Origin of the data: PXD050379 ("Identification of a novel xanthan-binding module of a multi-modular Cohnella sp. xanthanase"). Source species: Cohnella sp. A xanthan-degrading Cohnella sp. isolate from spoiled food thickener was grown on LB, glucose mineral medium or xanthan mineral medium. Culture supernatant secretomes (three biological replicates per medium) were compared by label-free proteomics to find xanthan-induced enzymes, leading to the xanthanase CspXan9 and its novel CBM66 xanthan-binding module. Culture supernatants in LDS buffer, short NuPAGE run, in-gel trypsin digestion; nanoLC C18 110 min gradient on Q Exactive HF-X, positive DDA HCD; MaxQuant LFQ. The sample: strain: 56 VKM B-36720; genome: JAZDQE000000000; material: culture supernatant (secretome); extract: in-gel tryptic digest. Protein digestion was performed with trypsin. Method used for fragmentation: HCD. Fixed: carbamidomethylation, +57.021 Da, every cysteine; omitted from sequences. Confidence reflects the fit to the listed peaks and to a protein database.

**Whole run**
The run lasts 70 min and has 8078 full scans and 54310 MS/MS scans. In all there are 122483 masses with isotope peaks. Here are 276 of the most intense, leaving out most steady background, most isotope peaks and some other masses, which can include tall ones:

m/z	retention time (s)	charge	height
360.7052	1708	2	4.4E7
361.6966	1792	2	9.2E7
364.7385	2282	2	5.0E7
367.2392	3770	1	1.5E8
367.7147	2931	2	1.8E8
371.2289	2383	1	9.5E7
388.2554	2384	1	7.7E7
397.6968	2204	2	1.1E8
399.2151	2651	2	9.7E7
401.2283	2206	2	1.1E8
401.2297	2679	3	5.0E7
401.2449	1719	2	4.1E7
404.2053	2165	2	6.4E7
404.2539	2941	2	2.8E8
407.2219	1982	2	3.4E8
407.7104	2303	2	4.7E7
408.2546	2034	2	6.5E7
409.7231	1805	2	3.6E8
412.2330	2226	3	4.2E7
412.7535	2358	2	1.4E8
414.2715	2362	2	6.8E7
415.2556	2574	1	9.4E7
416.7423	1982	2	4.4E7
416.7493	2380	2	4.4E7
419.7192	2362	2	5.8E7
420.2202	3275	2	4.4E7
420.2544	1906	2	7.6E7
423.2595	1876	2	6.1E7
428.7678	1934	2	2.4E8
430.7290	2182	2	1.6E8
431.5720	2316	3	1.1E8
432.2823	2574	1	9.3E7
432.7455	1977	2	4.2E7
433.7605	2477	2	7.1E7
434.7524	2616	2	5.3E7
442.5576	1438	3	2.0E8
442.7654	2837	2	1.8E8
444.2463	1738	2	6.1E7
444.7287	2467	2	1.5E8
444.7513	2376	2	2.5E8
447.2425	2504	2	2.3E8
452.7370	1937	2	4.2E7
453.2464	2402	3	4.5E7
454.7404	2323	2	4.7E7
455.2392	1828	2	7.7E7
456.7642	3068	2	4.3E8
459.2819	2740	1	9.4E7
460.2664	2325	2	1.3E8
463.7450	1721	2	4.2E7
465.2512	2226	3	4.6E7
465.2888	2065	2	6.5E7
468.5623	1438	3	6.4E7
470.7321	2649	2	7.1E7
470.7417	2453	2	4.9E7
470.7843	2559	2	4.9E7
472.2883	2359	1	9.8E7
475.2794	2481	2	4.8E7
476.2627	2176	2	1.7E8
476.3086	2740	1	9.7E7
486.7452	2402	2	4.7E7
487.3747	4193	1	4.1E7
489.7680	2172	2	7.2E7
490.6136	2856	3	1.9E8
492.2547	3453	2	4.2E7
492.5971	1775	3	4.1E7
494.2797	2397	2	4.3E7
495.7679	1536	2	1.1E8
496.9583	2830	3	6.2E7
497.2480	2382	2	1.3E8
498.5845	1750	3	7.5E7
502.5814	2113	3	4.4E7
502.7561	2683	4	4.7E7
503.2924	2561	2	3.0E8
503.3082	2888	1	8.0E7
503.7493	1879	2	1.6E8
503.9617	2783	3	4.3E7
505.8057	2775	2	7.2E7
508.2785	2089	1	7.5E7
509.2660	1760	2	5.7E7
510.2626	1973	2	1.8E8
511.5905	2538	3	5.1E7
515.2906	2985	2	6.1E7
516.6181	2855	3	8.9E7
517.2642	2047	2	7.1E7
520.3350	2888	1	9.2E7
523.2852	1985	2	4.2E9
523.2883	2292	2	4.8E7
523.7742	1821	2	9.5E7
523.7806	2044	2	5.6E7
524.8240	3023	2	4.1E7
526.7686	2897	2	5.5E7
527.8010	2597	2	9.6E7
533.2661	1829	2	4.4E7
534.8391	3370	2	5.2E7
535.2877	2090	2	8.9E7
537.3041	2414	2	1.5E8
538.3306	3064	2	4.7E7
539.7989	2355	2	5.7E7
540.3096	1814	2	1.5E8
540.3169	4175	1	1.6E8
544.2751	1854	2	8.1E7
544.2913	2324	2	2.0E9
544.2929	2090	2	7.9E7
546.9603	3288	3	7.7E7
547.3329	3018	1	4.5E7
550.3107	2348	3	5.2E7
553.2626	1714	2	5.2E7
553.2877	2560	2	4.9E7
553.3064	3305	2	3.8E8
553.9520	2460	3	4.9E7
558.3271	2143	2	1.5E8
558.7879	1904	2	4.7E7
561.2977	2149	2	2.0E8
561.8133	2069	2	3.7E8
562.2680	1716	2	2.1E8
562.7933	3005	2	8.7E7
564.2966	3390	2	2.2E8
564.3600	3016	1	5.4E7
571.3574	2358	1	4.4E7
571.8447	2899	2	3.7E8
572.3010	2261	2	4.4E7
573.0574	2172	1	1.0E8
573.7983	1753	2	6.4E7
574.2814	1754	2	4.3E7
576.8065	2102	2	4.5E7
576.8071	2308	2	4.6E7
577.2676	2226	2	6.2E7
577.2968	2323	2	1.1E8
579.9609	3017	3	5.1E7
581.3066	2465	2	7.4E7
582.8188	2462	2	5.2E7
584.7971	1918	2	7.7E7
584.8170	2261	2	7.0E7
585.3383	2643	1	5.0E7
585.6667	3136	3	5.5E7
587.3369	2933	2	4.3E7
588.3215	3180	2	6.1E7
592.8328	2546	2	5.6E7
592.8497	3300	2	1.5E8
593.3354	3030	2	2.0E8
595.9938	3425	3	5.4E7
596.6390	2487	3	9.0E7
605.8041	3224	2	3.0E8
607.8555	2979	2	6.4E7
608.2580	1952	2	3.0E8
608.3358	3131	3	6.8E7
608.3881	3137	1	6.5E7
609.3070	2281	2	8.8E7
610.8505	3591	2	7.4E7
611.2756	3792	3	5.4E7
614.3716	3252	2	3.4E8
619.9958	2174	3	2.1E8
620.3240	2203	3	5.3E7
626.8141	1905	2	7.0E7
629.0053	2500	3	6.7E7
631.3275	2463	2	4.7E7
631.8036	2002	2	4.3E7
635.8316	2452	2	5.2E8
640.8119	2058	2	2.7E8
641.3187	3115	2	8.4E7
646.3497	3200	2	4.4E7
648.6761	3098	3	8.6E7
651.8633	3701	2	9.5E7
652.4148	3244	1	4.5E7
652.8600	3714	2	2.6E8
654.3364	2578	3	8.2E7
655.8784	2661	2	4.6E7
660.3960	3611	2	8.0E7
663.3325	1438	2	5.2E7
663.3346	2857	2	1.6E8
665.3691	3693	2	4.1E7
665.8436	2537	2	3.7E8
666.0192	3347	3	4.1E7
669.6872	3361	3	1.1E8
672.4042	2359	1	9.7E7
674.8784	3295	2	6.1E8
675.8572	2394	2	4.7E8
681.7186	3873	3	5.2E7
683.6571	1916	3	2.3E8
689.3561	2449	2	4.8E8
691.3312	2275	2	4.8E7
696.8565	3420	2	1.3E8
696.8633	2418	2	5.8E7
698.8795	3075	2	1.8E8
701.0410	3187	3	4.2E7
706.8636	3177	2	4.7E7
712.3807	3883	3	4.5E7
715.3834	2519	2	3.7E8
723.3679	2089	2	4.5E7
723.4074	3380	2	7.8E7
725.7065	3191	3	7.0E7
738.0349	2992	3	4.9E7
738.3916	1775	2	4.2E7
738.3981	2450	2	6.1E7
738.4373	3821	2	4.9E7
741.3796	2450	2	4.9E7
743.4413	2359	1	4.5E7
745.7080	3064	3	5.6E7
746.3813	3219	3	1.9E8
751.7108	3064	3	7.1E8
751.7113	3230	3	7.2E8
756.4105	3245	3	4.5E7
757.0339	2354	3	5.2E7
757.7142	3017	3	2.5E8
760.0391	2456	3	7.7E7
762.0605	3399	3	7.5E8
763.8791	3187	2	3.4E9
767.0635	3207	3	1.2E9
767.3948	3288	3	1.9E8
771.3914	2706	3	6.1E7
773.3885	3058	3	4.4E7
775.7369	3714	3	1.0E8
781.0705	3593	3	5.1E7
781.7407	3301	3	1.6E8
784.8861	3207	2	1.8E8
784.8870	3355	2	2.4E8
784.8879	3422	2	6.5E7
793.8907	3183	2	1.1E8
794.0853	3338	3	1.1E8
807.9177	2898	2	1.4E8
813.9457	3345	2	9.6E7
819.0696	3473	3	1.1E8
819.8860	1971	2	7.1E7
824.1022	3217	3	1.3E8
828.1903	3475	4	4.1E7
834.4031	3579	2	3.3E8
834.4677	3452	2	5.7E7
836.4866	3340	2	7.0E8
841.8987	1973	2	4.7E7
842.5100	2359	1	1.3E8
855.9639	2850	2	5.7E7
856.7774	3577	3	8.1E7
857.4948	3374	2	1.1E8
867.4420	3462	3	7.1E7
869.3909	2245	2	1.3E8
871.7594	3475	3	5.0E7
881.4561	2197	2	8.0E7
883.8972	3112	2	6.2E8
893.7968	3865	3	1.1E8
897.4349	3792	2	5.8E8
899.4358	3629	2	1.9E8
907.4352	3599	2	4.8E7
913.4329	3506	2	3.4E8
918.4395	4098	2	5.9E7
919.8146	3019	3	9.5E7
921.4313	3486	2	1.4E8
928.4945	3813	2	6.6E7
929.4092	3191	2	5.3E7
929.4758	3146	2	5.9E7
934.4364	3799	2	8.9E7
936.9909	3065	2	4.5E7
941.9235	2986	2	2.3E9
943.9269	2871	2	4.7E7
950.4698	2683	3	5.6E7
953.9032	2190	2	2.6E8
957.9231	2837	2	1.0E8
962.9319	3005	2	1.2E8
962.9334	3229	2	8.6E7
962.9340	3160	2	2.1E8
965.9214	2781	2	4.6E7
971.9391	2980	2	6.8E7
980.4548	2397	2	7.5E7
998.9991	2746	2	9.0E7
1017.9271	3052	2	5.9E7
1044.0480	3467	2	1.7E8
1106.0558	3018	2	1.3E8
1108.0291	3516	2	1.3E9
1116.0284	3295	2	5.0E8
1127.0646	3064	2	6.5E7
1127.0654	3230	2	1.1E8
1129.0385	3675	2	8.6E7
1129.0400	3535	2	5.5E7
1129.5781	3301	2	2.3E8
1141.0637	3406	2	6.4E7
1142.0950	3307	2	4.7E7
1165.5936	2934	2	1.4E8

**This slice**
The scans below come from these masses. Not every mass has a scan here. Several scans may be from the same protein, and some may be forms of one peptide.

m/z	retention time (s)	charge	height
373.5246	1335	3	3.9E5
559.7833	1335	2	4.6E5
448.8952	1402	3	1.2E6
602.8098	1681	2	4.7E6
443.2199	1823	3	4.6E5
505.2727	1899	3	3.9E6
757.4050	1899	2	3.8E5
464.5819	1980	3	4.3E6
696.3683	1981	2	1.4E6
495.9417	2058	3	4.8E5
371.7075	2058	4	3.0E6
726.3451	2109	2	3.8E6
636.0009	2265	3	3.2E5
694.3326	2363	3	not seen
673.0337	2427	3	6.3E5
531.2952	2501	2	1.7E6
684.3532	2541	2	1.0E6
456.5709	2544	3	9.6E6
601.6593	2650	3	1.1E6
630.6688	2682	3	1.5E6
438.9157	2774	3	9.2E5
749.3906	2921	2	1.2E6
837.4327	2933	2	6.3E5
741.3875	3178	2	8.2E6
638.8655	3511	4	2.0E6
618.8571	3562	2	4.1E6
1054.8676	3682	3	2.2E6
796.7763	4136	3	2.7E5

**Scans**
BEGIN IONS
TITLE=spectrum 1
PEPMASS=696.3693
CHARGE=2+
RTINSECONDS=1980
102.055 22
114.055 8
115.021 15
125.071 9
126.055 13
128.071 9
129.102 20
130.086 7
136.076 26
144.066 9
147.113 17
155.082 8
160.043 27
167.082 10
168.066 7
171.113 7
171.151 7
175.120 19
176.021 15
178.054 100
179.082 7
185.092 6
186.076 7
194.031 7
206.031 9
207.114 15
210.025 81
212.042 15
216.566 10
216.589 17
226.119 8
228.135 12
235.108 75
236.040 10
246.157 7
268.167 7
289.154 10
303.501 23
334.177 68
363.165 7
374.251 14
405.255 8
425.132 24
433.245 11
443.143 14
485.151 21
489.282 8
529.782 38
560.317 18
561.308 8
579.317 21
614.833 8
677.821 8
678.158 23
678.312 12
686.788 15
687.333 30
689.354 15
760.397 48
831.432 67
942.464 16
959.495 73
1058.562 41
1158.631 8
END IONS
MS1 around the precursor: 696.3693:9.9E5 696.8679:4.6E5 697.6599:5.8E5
Fragment annotation:
- y1 +R, 175.120
- y2 +A, 246.157
- y3 +K, 374.251
- y4 +D, 489.282
- y5 +A, 560.317
- y6 +E, 689.354
- y7 +A, 760.397
- y8 +A, 831.432
- y9 +Q, 959.495
- y10 +V, 1058.562
- y10(2+), 529.782
- y11(2+) +V, 579.317
- y12(2+) +A, 614.833
- b2 +YA, 235.108
- b3 +V, 334.177
- b4 +V, 433.245
- b5 +Q, 561.308
- y9-NH3, 942.464
- a2, 207.114
- internal-AV, 171.113
- internal-VQ, 228.135
- Imm-E, 102.055
- Imm-Y, 136.076
Suggested sequence: YAVVQAAEADKAR, probability 99%
Protein: Flotillin family protein (KB449_15910, A0ABT6TI35, Cohnella hashimotonis)

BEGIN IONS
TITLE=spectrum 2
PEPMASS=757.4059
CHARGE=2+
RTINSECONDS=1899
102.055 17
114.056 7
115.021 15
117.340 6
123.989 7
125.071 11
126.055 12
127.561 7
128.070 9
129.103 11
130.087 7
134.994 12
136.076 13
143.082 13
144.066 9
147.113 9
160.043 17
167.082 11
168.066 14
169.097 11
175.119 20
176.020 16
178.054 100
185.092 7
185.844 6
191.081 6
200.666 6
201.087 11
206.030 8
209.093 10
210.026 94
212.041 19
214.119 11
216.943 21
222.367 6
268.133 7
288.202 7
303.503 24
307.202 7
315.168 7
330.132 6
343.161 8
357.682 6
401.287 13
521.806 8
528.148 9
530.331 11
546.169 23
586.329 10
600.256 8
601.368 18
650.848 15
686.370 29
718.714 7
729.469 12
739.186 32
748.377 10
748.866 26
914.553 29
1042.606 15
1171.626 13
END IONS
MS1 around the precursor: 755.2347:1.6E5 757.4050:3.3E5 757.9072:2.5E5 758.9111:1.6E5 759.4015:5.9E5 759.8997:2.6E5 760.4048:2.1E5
Fragment annotation:
- y1 +R, 175.119
- y2 +L, 288.202
- y3 +L, 401.287
- y4 +E, 530.331
- y5 +A, 601.368
- y6 +K, 729.469
- y8 +GQ, 914.553
- y9 +Q, 1042.606
- y9(2+), 521.806
- y10 +E, 1171.626
- y10(2+), 586.329
- y11(2+) +E, 650.848
- y12(2+) +A, 686.370
- b2 +AA, 143.082
- b3 +A, 214.119
- b4 +E, 343.161
- b6 +EQ, 600.256
- b2-H2O, 125.071
- a4, 315.168
- internal-AEE, 330.132
- Imm-E, 102.055
Suggested sequence: AAAEEQGQKAELLR, probability 99%
Protein: Flotillin family protein (KB449_15910, A0ABT6TI35, Cohnella hashimotonis)

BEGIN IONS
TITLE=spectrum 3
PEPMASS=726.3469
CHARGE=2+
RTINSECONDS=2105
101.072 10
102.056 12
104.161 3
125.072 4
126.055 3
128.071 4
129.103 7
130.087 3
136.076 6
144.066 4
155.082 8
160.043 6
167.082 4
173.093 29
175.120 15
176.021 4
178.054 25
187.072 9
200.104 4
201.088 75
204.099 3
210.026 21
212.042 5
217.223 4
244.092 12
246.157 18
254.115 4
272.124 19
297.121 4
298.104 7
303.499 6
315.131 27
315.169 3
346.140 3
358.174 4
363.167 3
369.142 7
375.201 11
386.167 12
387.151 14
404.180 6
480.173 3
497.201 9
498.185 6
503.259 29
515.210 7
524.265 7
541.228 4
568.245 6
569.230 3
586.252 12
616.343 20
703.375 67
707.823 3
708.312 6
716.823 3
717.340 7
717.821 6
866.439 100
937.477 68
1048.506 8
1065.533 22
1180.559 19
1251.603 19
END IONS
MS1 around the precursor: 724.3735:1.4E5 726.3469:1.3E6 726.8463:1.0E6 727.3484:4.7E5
Fragment annotation:
- y1 +R, 175.120
- y2 +A, 246.157
- y3 +E, 375.201
- y4 +Q, 503.259
- y5 +I, 616.343
- y6 +S, 703.375
- y7 +Y, 866.439
- y8 +A, 937.477
- y9 +Q, 1065.533
- y10 +D, 1180.559
- y11 +A, 1251.603
- b2 +AE, 201.088
- b3 +A, 272.124
- b4 +D, 387.151
- b5 +Q, 515.210
- b6 +A, 586.252
- y3-NH3, 358.174
- y9-NH3, 1048.506
- y9-H2O(2+), 524.265
- b3-H2O, 254.115
- b4-H2O, 369.142
- b5-H2O, 497.201
- b5-NH3, 498.185
- a2, 173.093
- prec-H2O(2+), 717.340
- internal-AD, 187.072
- internal-QA, 200.104
- internal-DQ, 244.092
- internal-ADQ, 315.131
- internal-QAY, 363.167
- internal-ADQA, 386.167
- Imm-Q, 101.072
- Imm-E, 102.056
- Imm-Y, 136.076
Suggested sequence: AEADQAYSIQEAR, probability 99%
Protein: Flotillin family protein (KB449_15910, A0ABT6TI35, Cohnella hashimotonis)

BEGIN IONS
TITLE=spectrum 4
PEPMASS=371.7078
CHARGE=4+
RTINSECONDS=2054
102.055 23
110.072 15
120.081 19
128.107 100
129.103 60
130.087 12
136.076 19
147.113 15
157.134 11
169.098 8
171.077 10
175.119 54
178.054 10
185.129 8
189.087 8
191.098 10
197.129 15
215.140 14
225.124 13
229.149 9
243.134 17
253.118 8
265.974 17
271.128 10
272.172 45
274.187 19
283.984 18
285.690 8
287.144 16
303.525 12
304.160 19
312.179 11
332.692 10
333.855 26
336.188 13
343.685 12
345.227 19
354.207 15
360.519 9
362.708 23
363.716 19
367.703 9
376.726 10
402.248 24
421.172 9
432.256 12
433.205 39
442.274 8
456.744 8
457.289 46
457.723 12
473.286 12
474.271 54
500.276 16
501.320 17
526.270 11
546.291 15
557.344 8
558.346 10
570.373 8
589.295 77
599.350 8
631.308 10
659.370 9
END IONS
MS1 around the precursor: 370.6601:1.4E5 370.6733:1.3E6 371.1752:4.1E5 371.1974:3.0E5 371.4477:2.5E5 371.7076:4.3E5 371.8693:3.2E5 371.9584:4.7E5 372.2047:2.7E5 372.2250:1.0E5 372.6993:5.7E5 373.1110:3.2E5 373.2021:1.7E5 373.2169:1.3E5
Fragment annotation:
- y1 +R, 175.119
- y2 +P, 272.172
- y4 +GK, 457.289
- y4(2+), 229.149
- y5 +L, 570.373
- y5(2+), 285.690
- y8(2+) +LEA, 442.274
- b3(2+) +DKH, 191.098
- b8(2+), 457.723
- y7-H2O(2+), 376.726
- Imm-E, 102.055
- Imm-H, 110.072
- Imm-Y, 136.076
Suggested sequence: DKHGYLEALGKPR, probability 99%
Protein: Flotillin family protein (KB449_15910, A0ABT6TI35, Cohnella hashimotonis)

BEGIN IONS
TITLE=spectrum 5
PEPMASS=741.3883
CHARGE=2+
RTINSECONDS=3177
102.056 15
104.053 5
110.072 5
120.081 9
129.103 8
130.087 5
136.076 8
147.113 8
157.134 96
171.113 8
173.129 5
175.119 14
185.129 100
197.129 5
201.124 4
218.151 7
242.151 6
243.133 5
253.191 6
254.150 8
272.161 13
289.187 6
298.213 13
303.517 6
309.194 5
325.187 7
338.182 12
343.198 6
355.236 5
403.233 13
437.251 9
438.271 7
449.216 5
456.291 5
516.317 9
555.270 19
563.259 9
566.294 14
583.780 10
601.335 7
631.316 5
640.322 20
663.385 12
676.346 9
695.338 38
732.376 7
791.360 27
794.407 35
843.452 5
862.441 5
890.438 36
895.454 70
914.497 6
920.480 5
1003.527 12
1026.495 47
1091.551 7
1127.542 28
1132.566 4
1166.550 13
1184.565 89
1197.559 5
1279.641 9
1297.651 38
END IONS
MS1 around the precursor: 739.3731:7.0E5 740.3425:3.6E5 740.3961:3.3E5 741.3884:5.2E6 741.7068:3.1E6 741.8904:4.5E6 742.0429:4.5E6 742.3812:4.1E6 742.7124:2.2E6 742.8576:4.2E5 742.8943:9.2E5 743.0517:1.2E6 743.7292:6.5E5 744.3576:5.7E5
Fragment annotation:
- y1 +R, 175.119
- y2 +Y, 338.182
- y3 +V, 437.251
- y4 +E, 566.294
- y5 +E, 695.338
- y6 +V, 794.407
- y7 +T, 895.454
- y8 +M, 1026.495
- y9 +T, 1127.542
- y10 +G, 1184.565
- y11 +L, 1297.651
- b2 +AI, 185.129
- b3 +L, 298.213
- b4 +G, 355.236
- y9-H2O(2+), 555.270
- y10-H2O, 1166.550
- y10-H2O(2+), 583.780
- y11-H2O, 1279.641
- y11-H2O(2+), 640.322
- b5-H2O, 438.271
- a2, 157.134
- internal-LG, 171.113
- internal-TV-CO, 173.129
- internal-TV, 201.124
- internal-LGT-H2O, 254.150
- internal-LGT, 272.161
- Imm-E, 102.056
- Imm-M, 104.053
- Imm-Y, 136.076
Suggested sequence: AILGTMTVEEVYR, probability 99%
Protein: Flotillin family protein (KB449_15910, A0ABT6TI35, Cohnella hashimotonis)

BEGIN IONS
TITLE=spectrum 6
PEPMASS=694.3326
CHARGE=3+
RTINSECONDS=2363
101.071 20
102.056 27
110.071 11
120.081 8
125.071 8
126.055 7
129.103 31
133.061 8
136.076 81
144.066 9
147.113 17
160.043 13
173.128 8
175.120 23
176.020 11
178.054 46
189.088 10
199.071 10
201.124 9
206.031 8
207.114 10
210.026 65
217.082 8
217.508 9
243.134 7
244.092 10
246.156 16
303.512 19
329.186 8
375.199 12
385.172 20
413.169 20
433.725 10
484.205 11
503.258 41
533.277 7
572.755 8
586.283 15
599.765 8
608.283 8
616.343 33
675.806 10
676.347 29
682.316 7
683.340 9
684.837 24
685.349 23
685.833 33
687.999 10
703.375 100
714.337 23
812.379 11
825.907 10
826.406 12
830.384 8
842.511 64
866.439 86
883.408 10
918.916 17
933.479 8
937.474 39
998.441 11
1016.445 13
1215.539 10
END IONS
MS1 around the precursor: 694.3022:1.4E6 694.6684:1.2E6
Relative to scan 3, this peptide measures about 629.30 Da heavier. Shared peaks include scan 3's y1, y2, y3, y4, y5, y6, y7 and y8. Moved by the same mass: that scan's b2 to 830.384 (b8 here), b4 to 1016.445 (b10 here), b6 to 1215.539 (b12 here).
Fragment annotation:
- y1 +R, 175.120
- y2 +A, 246.156
- y3 +E, 375.199
- y4 +Q, 503.258
- y5 +I, 616.343
- y6 +S, 703.375
- y7 +Y, 866.439
- y7(2+), 433.725
- y8 +A, 937.474
- y9(2+) +Q, 533.277
- y15(2+), 825.907
- b2 +ES, 217.082
- b8, 830.384
- b10 +AD, 1016.445
- b11(2+) +Q, 572.755
- b12 +A, 1215.539
- b12(2+), 608.283
- y12-NH3(2+), 682.316
- b2-H2O, 199.071
- b4-H2O, 413.169
- b5-H2O, 484.205
- b7-H2O, 683.340
- b8-H2O, 812.379
- b9-H2O, 883.408
- b10-H2O, 998.441
- b12-NH3(2+), 599.765
- a1, 102.056
- a2, 189.088
- internal-SI-CO, 173.128
- internal-SI, 201.124
- internal-DQ, 244.092
- Imm-Q, 101.071
- Imm-Y, 136.076
- y15(2+)+i, 826.406
Suggested sequence: ESDVAKAEADQAYSIQEAR, probability 99%
Protein: Flotillin family protein (KB449_15910, A0ABT6TI35, Cohnella hashimotonis)

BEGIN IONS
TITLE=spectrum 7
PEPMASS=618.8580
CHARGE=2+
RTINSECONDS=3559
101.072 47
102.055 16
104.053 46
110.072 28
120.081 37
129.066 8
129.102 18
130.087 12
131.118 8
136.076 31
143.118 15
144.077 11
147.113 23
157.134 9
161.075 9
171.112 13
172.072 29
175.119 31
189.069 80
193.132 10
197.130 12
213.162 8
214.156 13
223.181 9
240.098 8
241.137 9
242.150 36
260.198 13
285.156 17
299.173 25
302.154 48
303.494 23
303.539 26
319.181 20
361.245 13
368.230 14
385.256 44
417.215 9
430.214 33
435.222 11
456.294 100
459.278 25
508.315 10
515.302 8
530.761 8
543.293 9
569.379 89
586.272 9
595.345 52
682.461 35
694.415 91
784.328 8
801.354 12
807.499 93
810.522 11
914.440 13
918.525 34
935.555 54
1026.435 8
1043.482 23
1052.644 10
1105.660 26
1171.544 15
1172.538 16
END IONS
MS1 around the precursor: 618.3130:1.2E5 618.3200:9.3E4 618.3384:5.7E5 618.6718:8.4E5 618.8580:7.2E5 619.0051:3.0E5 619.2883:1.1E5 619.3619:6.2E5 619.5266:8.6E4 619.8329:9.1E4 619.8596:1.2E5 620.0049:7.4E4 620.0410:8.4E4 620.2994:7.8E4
Fragment annotation:
- y1 +K, 147.113
- y2 +I, 260.198
- y3 +T, 361.245
- y4 +F, 508.315
- y5 +S, 595.345
- y6 +V, 694.415
- y7 +I, 807.499
- y8 +Q, 935.555
- y10 +GL, 1105.660
- b2 +MG, 189.069
- b3 +L, 302.154
- b4 +Q, 430.214
- b5 +I, 543.293
- y1-H2O, 129.102
- y1-NH3, 130.087
- y8-NH3, 918.525
- y8-H2O(2+), 459.278
- a2, 161.075
- a5, 515.302
- internal-GL-CO, 143.118
- internal-GL, 171.112
- internal-LQ-CO, 214.156
- internal-LQ, 242.150
- internal-GLQ, 299.173
- internal-VSFT, 435.222
- Imm-Q, 101.072
- Imm-M, 104.053
- Imm-F, 120.081
Suggested sequence: MGLQIVSFTIK, probability 99%
Protein: Flotillin family protein (KB449_15910, A0ABT6TI35, Cohnella hashimotonis)
Apparently also in the isolation window: NGLSEHYLEQLIAPLR, 3+, precursor 618.34. Ions: b2 172.072, y1 175.119, b3 285.156, y3 385.256, y4 456.294, y5 569.379, y6 682.461, b7 801.354, y7 810.522, b8 914.440, b9 1043.482, y9 1052.644, b10 1171.544

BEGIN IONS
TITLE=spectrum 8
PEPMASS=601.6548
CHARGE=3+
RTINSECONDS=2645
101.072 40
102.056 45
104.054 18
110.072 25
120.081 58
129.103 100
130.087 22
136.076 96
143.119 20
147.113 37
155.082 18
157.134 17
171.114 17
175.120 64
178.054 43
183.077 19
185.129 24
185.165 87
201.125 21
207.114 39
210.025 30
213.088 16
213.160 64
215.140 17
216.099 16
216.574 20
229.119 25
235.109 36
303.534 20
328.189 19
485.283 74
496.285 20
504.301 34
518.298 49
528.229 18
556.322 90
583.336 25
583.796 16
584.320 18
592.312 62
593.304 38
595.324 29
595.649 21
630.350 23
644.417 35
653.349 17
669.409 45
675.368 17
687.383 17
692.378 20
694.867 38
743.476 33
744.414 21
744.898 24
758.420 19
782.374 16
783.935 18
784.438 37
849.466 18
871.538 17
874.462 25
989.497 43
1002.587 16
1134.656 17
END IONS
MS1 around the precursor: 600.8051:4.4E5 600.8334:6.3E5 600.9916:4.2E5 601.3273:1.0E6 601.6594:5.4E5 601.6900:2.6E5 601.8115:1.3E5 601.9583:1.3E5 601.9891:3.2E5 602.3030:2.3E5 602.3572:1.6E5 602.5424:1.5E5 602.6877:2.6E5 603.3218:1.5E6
Fragment annotation:
- y1 +K, 147.113
- y5, 644.417
- y6 +V, 743.476
- y7 +Q, 871.538
- y8 +M, 1002.587
- y10(2+) +EQ, 630.350
- y11(2+) +E, 694.867
- y12(2+) +V, 744.414
- b2 +QS, 216.099
- y1-H2O, 129.103
- y1-NH3, 130.087
- b7-H2O, 782.374
- a1, 101.072
- prec-H2O(3+), 595.324
- prec-NH3(3+), 595.649
- Imm-E, 102.056
- Imm-M, 104.054
Suggested sequence: QSVVEEQMQVEIVRK selected as M+1, probability 99%
Protein: Flotillin family protein (KB449_15910, A0ABT6TI35, Cohnella hashimotonis)

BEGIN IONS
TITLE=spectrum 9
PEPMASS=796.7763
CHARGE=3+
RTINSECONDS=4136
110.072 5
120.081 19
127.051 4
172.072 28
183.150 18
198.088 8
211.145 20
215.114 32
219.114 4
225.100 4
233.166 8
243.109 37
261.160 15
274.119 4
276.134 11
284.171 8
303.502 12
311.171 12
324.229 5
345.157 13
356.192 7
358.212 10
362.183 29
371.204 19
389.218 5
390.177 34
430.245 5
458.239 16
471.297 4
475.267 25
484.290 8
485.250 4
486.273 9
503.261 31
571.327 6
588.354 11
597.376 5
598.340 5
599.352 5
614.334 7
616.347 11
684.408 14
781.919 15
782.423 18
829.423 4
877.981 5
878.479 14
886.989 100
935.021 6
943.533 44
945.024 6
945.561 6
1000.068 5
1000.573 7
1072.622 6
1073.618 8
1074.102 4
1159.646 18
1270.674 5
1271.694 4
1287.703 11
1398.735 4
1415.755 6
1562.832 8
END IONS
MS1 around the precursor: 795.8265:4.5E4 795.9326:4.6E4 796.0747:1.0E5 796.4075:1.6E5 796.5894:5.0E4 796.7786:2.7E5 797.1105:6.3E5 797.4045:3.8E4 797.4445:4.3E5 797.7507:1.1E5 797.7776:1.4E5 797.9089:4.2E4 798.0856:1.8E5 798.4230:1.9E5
Fragment annotation: none made
Suggested sequence: no peptide assigned

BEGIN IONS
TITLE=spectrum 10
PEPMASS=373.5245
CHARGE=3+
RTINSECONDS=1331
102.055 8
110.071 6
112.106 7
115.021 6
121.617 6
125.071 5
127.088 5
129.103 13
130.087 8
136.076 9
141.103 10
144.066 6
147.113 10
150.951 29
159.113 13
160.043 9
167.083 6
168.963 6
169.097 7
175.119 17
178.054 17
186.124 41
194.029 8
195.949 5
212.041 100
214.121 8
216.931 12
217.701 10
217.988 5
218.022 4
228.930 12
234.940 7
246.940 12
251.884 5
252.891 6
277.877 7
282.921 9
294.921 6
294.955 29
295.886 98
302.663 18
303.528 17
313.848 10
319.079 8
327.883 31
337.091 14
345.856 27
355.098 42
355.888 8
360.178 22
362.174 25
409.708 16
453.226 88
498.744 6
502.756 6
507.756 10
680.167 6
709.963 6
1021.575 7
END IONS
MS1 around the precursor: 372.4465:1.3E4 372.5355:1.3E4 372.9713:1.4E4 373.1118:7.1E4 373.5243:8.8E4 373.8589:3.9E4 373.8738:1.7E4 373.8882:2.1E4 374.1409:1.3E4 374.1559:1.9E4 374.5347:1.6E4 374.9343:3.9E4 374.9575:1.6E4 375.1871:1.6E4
Fragment annotation:
- y1 +R, 175.119
- y5(2+), 302.663
- y6(2+) +D, 360.178
- y7(2+) +V, 409.708
- y8(2+) +S, 453.226
- y9(2+) +V, 502.756
- b2 +NV, 214.121
- a2, 186.124
- Imm-E, 102.055
Suggested sequence: NVSVDESGRR, probability 99%
Protein: Flotillin family protein (KB449_15910, A0ABT6TI35, Cohnella hashimotonis)

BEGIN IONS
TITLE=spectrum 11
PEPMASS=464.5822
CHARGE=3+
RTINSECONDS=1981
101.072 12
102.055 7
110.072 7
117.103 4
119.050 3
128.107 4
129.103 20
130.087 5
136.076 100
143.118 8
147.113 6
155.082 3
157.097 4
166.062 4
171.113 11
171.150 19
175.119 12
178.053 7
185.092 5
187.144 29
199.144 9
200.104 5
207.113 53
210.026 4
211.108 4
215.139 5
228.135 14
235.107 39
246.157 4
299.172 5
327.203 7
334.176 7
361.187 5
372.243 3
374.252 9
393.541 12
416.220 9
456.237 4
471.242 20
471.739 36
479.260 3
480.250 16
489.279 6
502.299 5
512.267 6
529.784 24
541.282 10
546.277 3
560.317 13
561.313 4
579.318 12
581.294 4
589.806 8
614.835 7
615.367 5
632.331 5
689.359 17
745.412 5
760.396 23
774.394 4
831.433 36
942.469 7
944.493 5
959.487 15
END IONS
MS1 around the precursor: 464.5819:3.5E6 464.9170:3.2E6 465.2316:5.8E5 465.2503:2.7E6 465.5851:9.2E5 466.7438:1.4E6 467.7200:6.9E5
Same neutral mass as scan 1, at another charge and at about the same time. The peaks in common include scan 1's y5, y6, y7, y8, y9, y10(2+), y11(2+) and y12(2+).
Fragment annotation:
- y1 +R, 175.119
- y2 +A, 246.157
- y3 +K, 374.252
- y4 +D, 489.279
- y5 +A, 560.317
- y6 +E, 689.359
- y7 +A, 760.396
- y8 +A, 831.433
- y8(2+), 416.220
- y9 +Q, 959.487
- y9(2+), 480.250
- y10(2+) +V, 529.784
- y11(2+) +V, 579.318
- y12(2+) +A, 614.835
- b2 +YA, 235.107
- b3 +V, 334.176
- y9-NH3, 942.469
- y9-H2O(2+), 471.242
- y9-NH3(2+), 471.739
- a2, 207.113
- internal-AV-CO, 143.118
- internal-AV, 171.113
- internal-VV-CO, 171.150
- internal-VV, 199.144
- internal-QA, 200.104
- internal-VQ, 228.135
- internal-VQA, 299.172
- internal-VVQ, 327.203
- Imm-Q, 101.072
- Imm-E, 102.055
- Imm-Y, 136.076
Suggested sequence: YAVVQAAEADKAR, probability 99%
Protein: Flotillin family protein (KB449_15910, A0ABT6TI35, Cohnella hashimotonis)

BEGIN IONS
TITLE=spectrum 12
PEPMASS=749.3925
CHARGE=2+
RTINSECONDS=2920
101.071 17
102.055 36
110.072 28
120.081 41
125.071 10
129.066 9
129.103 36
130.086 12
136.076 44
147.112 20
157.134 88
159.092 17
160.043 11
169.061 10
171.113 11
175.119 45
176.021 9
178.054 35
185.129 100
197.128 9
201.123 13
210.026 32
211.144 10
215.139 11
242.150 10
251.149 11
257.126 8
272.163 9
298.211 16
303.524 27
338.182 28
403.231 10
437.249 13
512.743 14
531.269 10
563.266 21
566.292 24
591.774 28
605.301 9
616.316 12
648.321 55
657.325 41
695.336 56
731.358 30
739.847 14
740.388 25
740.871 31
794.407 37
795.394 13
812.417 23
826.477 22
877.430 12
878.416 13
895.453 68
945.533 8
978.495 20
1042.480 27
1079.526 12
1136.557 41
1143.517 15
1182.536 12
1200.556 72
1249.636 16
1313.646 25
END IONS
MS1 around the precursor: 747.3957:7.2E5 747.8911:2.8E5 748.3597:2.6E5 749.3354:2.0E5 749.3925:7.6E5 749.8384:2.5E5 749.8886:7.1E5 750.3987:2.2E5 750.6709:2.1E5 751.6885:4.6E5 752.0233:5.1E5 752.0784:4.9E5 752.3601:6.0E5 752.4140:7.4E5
Compared with scan 5, this peptide measures about 16.01 Da heavier. Shared peaks include scan 5's b3, y1, y2, y3, y4, y5, y6 and y7. Moved by the same mass: scan 5's y8 to 1042.480, y10 to 1200.556, y11 to 1313.646.
Fragment annotation:
- y1 +R, 175.119
- y2 +Y, 338.182
- y3 +V, 437.249
- y4 +E, 566.292
- y5 +E, 695.336
- y6 +V, 794.407
- y7 +T, 895.453
- y8 +M(ox), 1042.480
- y9 +T, 1143.517
- y10 +G, 1200.556
- y11 +L, 1313.646
- y11(2+), 657.325
- b2 +AI, 185.129
- b3 +L, 298.211
- y7-H2O, 877.430
- y7-NH3, 878.416
- y8-CH4SO, 978.495
- y8-H2O(2+), 512.743
- y9-H2O(2+), 563.266
- y10-CH4SO, 1136.557
- y10-H2O, 1182.536
- y10-H2O(2+), 591.774
- y11-CH4SO, 1249.636
- y11-H2O(2+), 648.321
- a2, 157.134
- prec-H2O(2+), 740.388
- prec-NH3(2+), 740.871
- internal-LG, 171.113
- internal-TV, 201.123
- internal-LGT, 272.163
- Imm-E, 102.055
- Imm-Y, 136.076
Suggested sequence: AILGTM(ox)TVEEVYR, probability 99%
Protein: Flotillin family protein (KB449_15910, A0ABT6TI35, Cohnella hashimotonis)

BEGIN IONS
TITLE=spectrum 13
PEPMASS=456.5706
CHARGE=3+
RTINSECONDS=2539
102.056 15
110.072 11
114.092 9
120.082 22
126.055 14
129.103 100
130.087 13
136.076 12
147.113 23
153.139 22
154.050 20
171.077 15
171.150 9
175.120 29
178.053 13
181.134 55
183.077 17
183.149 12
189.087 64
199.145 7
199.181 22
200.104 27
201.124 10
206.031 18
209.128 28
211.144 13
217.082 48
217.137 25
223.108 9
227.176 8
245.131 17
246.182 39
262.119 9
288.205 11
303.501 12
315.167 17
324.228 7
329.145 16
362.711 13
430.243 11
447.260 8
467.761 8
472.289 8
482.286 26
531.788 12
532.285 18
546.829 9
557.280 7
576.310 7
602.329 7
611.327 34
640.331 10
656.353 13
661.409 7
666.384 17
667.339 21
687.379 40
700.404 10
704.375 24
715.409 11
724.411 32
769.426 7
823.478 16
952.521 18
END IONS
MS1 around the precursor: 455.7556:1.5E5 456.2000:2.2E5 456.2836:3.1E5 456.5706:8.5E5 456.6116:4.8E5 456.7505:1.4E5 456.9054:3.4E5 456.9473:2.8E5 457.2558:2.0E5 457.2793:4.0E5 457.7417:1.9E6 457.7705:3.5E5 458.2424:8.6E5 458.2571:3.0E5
Fragment annotation:
- y1 +R, 175.120
- y2 +L, 288.205
- y4 +GH, 482.286
- y5 +E, 611.327
- y6 +L, 724.411
- y6(2+), 362.711
- y7 +V, 823.478
- y8 +E, 952.521
- y10(2+) +AQ, 576.310
- b2 +SE, 217.082
- y8-H2O(2+), 467.761
- y9-H2O(2+), 531.788
- y9-NH3(2+), 532.285
- a2, 189.087
- internal-EAQ, 329.145
- Imm-E, 102.056
- Imm-H, 110.072
Suggested sequence: SEAQEVLEGHLR, probability 99%
Protein: Flotillin family protein (KB449_15910, A0ABT6TI35, Cohnella hashimotonis)

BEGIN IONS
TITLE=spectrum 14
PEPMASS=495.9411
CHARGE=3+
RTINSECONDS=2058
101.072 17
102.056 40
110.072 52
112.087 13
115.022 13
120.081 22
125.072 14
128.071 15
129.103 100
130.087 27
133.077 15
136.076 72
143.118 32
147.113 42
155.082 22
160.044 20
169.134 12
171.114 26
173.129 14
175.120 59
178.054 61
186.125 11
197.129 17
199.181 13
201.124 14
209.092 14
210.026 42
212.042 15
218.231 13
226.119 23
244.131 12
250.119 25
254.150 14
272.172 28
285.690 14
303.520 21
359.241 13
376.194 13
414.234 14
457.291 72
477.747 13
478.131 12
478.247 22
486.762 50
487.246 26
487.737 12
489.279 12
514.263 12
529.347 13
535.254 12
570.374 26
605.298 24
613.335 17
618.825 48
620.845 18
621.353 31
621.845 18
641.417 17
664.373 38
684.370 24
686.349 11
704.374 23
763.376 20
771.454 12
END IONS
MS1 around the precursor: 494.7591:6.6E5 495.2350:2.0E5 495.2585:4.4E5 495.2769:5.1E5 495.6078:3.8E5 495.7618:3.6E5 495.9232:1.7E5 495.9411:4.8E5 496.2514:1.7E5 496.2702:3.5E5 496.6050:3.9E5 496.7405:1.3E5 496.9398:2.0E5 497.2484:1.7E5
Fragment annotation:
- y1 +R, 175.120
- y2 +P, 272.172
- y4 +GK, 457.291
- y5 +L, 570.374
- y5(2+), 285.690
- y6 +A, 641.417
- y11(2+), 620.845
- y11(3+), 414.234
- b2 +DK, 244.131
- b9(2+), 514.263
- b2-H2O, 226.119
- Imm-E, 102.056
- Imm-H, 110.072
- Imm-R-NH3, 112.087
- Imm-Y, 136.076
Suggested sequence: DKHGYLEALGKPR selected as M+2, probability 98%
Protein: Flotillin family protein (KB449_15910, A0ABT6TI35, Cohnella hashimotonis)

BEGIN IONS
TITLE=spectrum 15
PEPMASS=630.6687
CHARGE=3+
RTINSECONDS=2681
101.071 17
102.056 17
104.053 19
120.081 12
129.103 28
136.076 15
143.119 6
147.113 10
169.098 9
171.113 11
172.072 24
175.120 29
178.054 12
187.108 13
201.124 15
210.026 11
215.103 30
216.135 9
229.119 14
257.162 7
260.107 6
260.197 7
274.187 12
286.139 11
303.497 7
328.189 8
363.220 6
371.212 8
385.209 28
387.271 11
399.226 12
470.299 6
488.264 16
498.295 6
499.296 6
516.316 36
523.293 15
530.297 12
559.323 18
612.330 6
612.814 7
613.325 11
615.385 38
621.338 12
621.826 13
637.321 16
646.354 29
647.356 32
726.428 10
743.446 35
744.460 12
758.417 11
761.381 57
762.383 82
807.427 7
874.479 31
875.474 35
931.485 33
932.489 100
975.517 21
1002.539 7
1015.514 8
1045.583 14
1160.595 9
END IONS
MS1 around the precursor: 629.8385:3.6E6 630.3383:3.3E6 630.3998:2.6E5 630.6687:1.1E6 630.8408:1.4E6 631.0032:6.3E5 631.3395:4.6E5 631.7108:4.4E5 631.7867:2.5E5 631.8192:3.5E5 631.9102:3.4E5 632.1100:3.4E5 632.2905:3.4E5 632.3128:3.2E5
Fragment annotation:
- y1 +R, 175.120
- y2 +V, 274.187
- y3 +I, 387.271
- y4 +E, 516.316
- y5 +V, 615.385
- y6 +Q, 743.446
- y7 +M, 874.479
- y8 +Q, 1002.539
- b2 +SK, 216.135
- b5 +QSV, 530.297
- b7 +VE, 758.417
- b9 +EQ, 1015.514
- y2-NH3, 257.162
- y4-H2O, 498.295
- y4-NH3, 499.296
- y6-NH3, 726.428
- y6-H2O(2+), 363.220
- b6-NH3, 612.330
- internal-VVE, 328.189
- Imm-Q, 101.071
- Imm-E, 102.056
- Imm-M, 104.053
Suggested sequence: SKQSVVEEQMQVEIVR selected as M+1, probability 99%
Protein: Flotillin family protein (KB449_15910, A0ABT6TI35, Cohnella hashimotonis)

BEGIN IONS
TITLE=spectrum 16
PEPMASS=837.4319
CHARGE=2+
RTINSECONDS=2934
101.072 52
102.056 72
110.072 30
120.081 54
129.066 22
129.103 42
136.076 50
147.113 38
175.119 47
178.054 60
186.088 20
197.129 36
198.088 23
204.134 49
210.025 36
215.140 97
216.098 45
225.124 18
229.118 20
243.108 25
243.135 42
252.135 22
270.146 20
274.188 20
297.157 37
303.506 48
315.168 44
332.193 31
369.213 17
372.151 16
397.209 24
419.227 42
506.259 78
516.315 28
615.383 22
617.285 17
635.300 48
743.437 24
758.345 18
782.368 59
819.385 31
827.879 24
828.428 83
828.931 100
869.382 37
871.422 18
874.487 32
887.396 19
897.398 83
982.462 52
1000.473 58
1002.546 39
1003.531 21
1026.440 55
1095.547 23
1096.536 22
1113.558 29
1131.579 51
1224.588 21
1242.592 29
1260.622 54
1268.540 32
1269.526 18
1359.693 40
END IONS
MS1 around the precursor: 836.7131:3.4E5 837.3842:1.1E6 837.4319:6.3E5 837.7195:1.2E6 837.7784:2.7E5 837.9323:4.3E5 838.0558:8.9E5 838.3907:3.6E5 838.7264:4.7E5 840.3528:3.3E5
Fragment annotation:
- y1 +R, 175.119
- y2 +V, 274.188
- y4 +EI, 516.315
- y5 +V, 615.383
- y6 +Q, 743.437
- y7 +M, 874.487
- y8 +Q, 1002.546
- y9 +E, 1131.579
- y10 +E, 1260.622
- y11 +V, 1359.693
- b2 +QS, 216.098
- b3 +V, 315.168
- y9-H2O, 1113.558
- b2-H2O, 198.088
- b3-H2O, 297.157
- b4-NH3, 397.209
- b7-H2O, 782.368
- a1, 101.072
- prec-H2O(2+), 828.428
- prec-NH3(2+), 828.931
- Imm-E, 102.056
Suggested sequence: QSVVEEQMQVEIVR, probability 99%
Protein: Flotillin family protein (KB449_15910, A0ABT6TI35, Cohnella hashimotonis)

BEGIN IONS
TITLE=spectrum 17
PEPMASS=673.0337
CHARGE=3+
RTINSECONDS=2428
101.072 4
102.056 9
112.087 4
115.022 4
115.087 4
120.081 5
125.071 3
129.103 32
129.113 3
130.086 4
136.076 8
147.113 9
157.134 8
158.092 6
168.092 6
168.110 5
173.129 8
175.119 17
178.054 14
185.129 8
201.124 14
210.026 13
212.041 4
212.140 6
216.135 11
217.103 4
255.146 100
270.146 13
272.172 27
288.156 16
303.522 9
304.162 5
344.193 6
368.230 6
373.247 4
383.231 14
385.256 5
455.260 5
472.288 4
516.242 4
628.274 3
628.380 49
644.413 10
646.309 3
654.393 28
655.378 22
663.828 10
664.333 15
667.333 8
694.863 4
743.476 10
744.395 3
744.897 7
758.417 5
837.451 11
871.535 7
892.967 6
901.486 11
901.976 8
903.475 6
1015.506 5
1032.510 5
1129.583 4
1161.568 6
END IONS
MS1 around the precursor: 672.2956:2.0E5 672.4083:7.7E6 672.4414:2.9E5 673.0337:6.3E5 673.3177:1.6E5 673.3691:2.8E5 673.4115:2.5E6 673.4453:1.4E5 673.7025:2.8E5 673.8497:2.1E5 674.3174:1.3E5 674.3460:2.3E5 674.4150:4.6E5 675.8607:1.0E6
Fragment annotation:
- y1 +K, 147.113
- y5, 644.413
- y6 +V, 743.476
- y7 +Q, 871.535
- y11(2+), 694.863
- y12(2+) +V, 744.395
- y14(2+) +SV, 837.451
- y15(2+) +Q, 901.486
- b2 +SK, 216.135
- b3 +Q, 344.193
- b7, 758.417
- b9 +EQ, 1015.506
- y1-H2O, 129.103
- y1-NH3, 130.086
- y3-NH3, 385.256
- y15-NH3(2+), 892.967
- Imm-Q, 101.072
- Imm-E, 102.056
- Imm-R-NH3, 112.087
- Imm-R, 129.113
Suggested sequence: SKQSVVEEQMQVEIVRK, probability 99%
Protein: Flotillin family protein (KB449_15910, A0ABT6TI35, Cohnella hashimotonis)

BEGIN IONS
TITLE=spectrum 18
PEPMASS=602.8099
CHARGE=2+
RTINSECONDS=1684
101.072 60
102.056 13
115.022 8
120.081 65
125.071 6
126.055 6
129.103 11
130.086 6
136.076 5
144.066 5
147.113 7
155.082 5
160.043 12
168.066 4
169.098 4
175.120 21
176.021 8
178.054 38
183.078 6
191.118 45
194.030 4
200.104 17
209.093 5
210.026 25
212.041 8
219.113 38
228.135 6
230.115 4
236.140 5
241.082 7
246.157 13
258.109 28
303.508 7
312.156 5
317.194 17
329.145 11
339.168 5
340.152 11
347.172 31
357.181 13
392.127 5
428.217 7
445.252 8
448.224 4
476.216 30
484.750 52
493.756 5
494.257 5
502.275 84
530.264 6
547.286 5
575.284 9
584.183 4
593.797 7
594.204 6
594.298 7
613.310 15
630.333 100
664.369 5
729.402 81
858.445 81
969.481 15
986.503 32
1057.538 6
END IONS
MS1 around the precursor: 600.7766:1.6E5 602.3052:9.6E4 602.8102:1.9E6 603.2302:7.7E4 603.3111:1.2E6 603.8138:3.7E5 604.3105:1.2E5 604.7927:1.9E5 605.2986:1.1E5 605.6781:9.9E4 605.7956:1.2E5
Fragment annotation:
- y1 +R, 175.120
- y2 +A, 246.157
- y3 +A, 317.194
- y4 +Q, 445.252
- y5 +G, 502.275
- y6 +Q, 630.333
- y7 +V, 729.402
- y8 +E, 858.445
- y9 +Q, 986.503
- y9(2+), 493.756
- y10 +A, 1057.538
- b2 +FA, 219.113
- b3 +Q, 347.172
- b4 +E, 476.216
- b5 +V, 575.284
- y6-NH3, 613.310
- y9-NH3, 969.481
- y9-H2O(2+), 484.750
- a2, 191.118
- a5, 547.286
- prec-NH3(2+), 594.298
- internal-AQ, 200.104
- internal-VQ, 228.135
- internal-QE-CO, 230.115
- internal-QE, 258.109
- internal-AQE, 329.145
- internal-QEV-H2O, 339.168
- internal-QEV, 357.181
- internal-AQEV, 428.217
- Imm-Q, 101.072
- Imm-E, 102.056
- Imm-F, 120.081
- y9(2+)+i, 494.257
Suggested sequence: FAQEVQGQAAR, probability 99%
Protein: Flotillin family protein (KB449_15910, A0ABT6TI35, Cohnella hashimotonis)

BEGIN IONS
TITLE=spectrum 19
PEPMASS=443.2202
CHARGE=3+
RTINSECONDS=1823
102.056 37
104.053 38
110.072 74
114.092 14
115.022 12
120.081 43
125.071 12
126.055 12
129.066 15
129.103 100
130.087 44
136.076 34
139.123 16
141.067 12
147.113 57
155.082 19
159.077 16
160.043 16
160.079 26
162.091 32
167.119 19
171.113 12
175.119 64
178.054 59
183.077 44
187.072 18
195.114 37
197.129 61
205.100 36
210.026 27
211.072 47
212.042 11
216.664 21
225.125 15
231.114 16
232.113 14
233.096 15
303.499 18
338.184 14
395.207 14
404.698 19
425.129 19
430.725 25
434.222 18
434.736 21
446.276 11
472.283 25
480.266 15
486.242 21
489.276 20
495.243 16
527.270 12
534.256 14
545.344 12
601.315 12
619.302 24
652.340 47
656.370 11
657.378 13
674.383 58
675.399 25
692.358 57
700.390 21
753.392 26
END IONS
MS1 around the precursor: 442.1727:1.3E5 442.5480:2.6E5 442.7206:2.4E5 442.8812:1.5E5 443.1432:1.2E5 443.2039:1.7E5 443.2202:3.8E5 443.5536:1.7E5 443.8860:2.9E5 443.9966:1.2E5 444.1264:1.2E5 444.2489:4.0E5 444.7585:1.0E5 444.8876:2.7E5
Fragment annotation:
- y1 +R, 175.119
- y2 +Y, 338.184
- y5 +AHK, 674.383
- y6(2+) +D, 395.207
- y7(2+) +A, 430.725
- y8(2+) +E, 495.243
- b2 +(pyro)-QI, 225.125
- y8-H2O(2+), 486.242
- a2, 197.129
- Imm-E, 102.056
- Imm-H, 110.072
- Imm-Y, 136.076
Suggested sequence: (pyro)-QINEADAHKYR, probability 99%
Protein: Flotillin family protein (KB449_15910, A0ABT6TI35, Cohnella hashimotonis)

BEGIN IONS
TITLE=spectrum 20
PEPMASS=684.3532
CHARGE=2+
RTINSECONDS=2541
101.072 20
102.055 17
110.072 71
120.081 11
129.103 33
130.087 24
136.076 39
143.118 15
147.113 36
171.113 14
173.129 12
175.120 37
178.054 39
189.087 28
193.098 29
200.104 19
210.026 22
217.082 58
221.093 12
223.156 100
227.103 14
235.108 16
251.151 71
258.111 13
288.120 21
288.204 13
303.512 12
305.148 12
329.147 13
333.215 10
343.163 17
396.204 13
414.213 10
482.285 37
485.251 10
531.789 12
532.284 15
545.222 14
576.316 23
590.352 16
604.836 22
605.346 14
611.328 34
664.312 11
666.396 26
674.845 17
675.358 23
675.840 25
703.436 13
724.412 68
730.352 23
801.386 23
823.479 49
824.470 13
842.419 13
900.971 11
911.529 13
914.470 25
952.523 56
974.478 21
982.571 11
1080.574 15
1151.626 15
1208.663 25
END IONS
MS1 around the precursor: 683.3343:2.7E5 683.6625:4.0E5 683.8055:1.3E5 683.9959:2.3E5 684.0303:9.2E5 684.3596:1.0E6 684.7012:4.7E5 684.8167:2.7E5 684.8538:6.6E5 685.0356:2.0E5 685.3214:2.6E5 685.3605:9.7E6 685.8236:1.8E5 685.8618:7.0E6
Same neutral mass as scan 13, in a different charge state and at about the same time. Shared peaks include scan 13's y1, y2, y4, y5, y6, y7, y8 and y10(2+).
Fragment annotation:
- y1 +R, 175.120
- y2 +L, 288.204
- y4 +GH, 482.285
- y5 +E, 611.328
- y6 +L, 724.412
- y7 +V, 823.479
- y8 +E, 952.523
- y9 +Q, 1080.574
- y10 +A, 1151.626
- y10(2+), 576.316
- b2 +SE, 217.082
- b3 +A, 288.120
- b5 +QE, 545.222
- y9-H2O(2+), 531.789
- y9-NH3(2+), 532.284
- a2, 189.087
- prec-NH3(2+), 675.840
- internal-EAQ, 329.147
- Imm-Q, 101.072
- Imm-E, 102.055
- Imm-H, 110.072
Suggested sequence: SEAQEVLEGHLR, probability 99%
Protein: Flotillin family protein (KB449_15910, A0ABT6TI35, Cohnella hashimotonis)
Apparently also in the isolation window: HIYAVGSNPEAAHLSGISVK, 3+, precursor 684.03. Ions: y1 147.113, b2 251.151, y3 333.215, b3 414.213, b4 485.251, y6 590.352, y7 703.436, b8 842.419, y9 911.529, y10 982.571, y12 1208.663

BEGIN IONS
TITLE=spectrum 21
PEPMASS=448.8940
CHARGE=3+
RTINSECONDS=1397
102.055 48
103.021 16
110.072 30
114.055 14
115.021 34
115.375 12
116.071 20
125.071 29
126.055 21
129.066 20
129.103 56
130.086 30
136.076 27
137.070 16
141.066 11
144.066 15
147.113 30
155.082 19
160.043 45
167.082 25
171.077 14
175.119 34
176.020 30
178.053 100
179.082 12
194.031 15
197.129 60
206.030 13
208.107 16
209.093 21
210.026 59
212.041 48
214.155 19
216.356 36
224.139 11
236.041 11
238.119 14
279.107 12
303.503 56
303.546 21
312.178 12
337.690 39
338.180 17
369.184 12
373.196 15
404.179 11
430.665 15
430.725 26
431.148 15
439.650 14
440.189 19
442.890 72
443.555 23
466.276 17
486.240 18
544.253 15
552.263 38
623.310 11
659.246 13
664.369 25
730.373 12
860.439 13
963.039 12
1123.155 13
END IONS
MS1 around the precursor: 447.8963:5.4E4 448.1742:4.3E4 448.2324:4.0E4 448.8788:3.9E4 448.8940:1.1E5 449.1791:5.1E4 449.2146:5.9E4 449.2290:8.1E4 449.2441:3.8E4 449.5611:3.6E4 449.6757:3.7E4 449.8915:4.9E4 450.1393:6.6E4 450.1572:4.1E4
Compared with scan 19, this peptide measures about 17.02 Da heavier. Recurring here: scan 19's y1, y2 and y7(2+).
Fragment annotation:
- y1 +R, 175.119
- y2 +Y, 338.180
- y3 +K, 466.276
- y5(2+) +AH, 337.690
- y7 +AD, 860.439
- y7(2+), 430.725
- y9(2+) +NE, 552.263
- y8-H2O(2+), 486.240
- b2-H2O, 224.139
- a2, 214.155
- prec-H2O(3+), 442.890
- Imm-E, 102.055
- Imm-H, 110.072
- Imm-Y, 136.076
Suggested sequence: QINEADAHKYR, probability 99%
Protein: Flotillin family protein (KB449_15910, A0ABT6TI35, Cohnella hashimotonis)

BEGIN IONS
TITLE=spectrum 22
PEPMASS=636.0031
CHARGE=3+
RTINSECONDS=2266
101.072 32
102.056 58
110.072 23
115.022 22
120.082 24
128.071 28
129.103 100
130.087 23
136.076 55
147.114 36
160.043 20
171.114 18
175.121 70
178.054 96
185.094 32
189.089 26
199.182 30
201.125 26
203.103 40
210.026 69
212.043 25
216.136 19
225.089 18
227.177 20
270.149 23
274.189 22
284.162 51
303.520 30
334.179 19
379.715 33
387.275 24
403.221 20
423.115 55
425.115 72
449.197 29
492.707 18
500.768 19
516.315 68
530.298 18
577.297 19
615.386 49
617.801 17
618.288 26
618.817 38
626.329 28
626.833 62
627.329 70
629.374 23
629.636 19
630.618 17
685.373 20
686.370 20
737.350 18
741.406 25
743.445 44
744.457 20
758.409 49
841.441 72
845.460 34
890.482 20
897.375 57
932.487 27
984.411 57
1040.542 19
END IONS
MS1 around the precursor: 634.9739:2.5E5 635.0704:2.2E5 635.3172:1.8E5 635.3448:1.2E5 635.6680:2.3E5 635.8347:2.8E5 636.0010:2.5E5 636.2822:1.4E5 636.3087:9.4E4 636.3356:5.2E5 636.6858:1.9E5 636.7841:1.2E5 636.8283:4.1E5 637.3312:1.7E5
Fragment annotation:
- y1 +R, 175.121
- y2 +V, 274.189
- y3 +I, 387.275
- y4 +E, 516.315
- y5 +V, 615.386
- y6 +Q, 743.445
- y7 +M(ox), 890.482
- b2 +SK, 216.136
- b5 +QSV, 530.298
- b7 +VE, 758.409
- y8-H2O(2+), 500.768
- Imm-Q, 101.072
- Imm-E, 102.056
Suggested sequence: SKQSVVEEQM(ox)QVEIVR selected as M+1, probability 99%
Protein: Flotillin family protein (KB449_15910, A0ABT6TI35, Cohnella hashimotonis)

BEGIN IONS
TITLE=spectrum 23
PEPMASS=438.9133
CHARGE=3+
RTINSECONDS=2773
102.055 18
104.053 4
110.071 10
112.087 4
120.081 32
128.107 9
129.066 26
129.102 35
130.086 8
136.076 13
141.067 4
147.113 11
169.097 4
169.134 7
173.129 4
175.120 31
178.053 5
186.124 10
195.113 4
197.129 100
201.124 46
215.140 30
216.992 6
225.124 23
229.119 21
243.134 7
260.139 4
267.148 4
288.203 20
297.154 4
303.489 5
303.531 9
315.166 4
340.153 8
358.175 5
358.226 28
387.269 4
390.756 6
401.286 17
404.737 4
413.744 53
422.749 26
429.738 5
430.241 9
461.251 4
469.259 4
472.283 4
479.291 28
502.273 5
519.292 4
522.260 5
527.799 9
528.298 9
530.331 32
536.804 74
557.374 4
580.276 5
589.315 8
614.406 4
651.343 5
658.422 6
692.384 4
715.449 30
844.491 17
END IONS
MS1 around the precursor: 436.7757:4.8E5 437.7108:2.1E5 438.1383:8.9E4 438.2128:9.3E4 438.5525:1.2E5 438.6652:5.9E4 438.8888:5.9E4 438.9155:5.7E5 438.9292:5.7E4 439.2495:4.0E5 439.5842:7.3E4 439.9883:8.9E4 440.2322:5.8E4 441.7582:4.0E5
Fragment annotation:
- y1 +R, 175.120
- y2 +L, 288.203
- y3 +I, 401.286
- y4 +E, 530.331
- y5 +K, 658.422
- y6 +G, 715.449
- y6(2+), 358.226
- y7 +E, 844.491
- y7(2+), 422.749
- y8(2+) +L, 479.291
- y9(2+) +D, 536.804
- b2 +EI, 243.134
- y7-H2O(2+), 413.744
- y9-H2O(2+), 527.799
- y9-NH3(2+), 528.298
- b2-H2O, 225.124
- b3-H2O, 340.153
- a1, 102.055
- a2, 215.140
- internal-GK, 186.124
- internal-ID-CO, 201.124
- internal-ID, 229.119
- internal-EGK-H2O, 297.154
- internal-EGK, 315.166
- Imm-R-NH3, 112.087
Suggested sequence: EIDLEGKEILR, probability 99%
Protein: Flotillin family protein (KB449_15910, A0ABT6TI35, Cohnella hashimotonis)

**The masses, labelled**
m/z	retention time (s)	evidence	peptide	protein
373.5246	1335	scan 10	NVSVDESGRR	Flotillin family protein (A0ABT6TI35)
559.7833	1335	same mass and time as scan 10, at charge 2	NVSVDESGRR	Flotillin family protein (A0ABT6TI35)
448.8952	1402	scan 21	QINEADAHKYR	Flotillin family protein (A0ABT6TI35)
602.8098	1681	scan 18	FAQEVQGQAAR	Flotillin family protein (A0ABT6TI35)
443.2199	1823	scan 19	(pyro)-QINEADAHKYR	Flotillin family protein (A0ABT6TI35)
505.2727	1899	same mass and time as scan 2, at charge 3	AAAEEQGQKAELLR	Flotillin family protein (A0ABT6TI35)
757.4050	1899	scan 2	AAAEEQGQKAELLR	Flotillin family protein (A0ABT6TI35)
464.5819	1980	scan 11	YAVVQAAEADKAR	Flotillin family protein (A0ABT6TI35)
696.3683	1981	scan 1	YAVVQAAEADKAR	Flotillin family protein (A0ABT6TI35)
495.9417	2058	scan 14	DKHGYLEALGKPR selected as M+2	Flotillin family protein (A0ABT6TI35)
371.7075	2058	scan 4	DKHGYLEALGKPR	Flotillin family protein (A0ABT6TI35)
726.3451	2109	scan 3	AEADQAYSIQEAR	Flotillin family protein (A0ABT6TI35)
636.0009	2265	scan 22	SKQSVVEEQM(ox)QVEIVR selected as M+1	Flotillin family protein (A0ABT6TI35)
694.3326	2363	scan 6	ESDVAKAEADQAYSIQEAR	Flotillin family protein (A0ABT6TI35)
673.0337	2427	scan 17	SKQSVVEEQMQVEIVRK	Flotillin family protein (A0ABT6TI35)
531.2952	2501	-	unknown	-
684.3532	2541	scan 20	SEAQEVLEGHLR	Flotillin family protein (A0ABT6TI35)
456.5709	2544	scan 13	SEAQEVLEGHLR	Flotillin family protein (A0ABT6TI35)
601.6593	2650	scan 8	QSVVEEQMQVEIVRK selected as M+1	Flotillin family protein (A0ABT6TI35)
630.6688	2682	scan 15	SKQSVVEEQMQVEIVR selected as M+1	Flotillin family protein (A0ABT6TI35)
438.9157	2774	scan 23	EIDLEGKEILR	Flotillin family protein (A0ABT6TI35)
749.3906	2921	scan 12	AILGTM(ox)TVEEVYR	Flotillin family protein (A0ABT6TI35)
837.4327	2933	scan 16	QSVVEEQMQVEIVR	Flotillin family protein (A0ABT6TI35)
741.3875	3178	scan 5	AILGTMTVEEVYR	Flotillin family protein (A0ABT6TI35)
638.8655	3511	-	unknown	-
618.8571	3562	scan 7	MGLQIVSFTIK	Flotillin family protein (A0ABT6TI35)
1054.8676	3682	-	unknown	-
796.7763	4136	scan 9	unknown	-

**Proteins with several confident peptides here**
- Scans 1, 2, 3, 4, 5, 6, 7, 8, 10, 11, 12, 13, 14, 15, 16, 17, 18, 19, 20, 21, 22 and 23: 16 peptides of Flotillin family protein (KB449_15910, A0ABT6TI35, Cohnella hashimotonis). These scans cover residues 49-58, 135-159, 164-174, 179-189, 193-205, 229-242, 263-298, 301-311 and 329-352 of its 514 residues.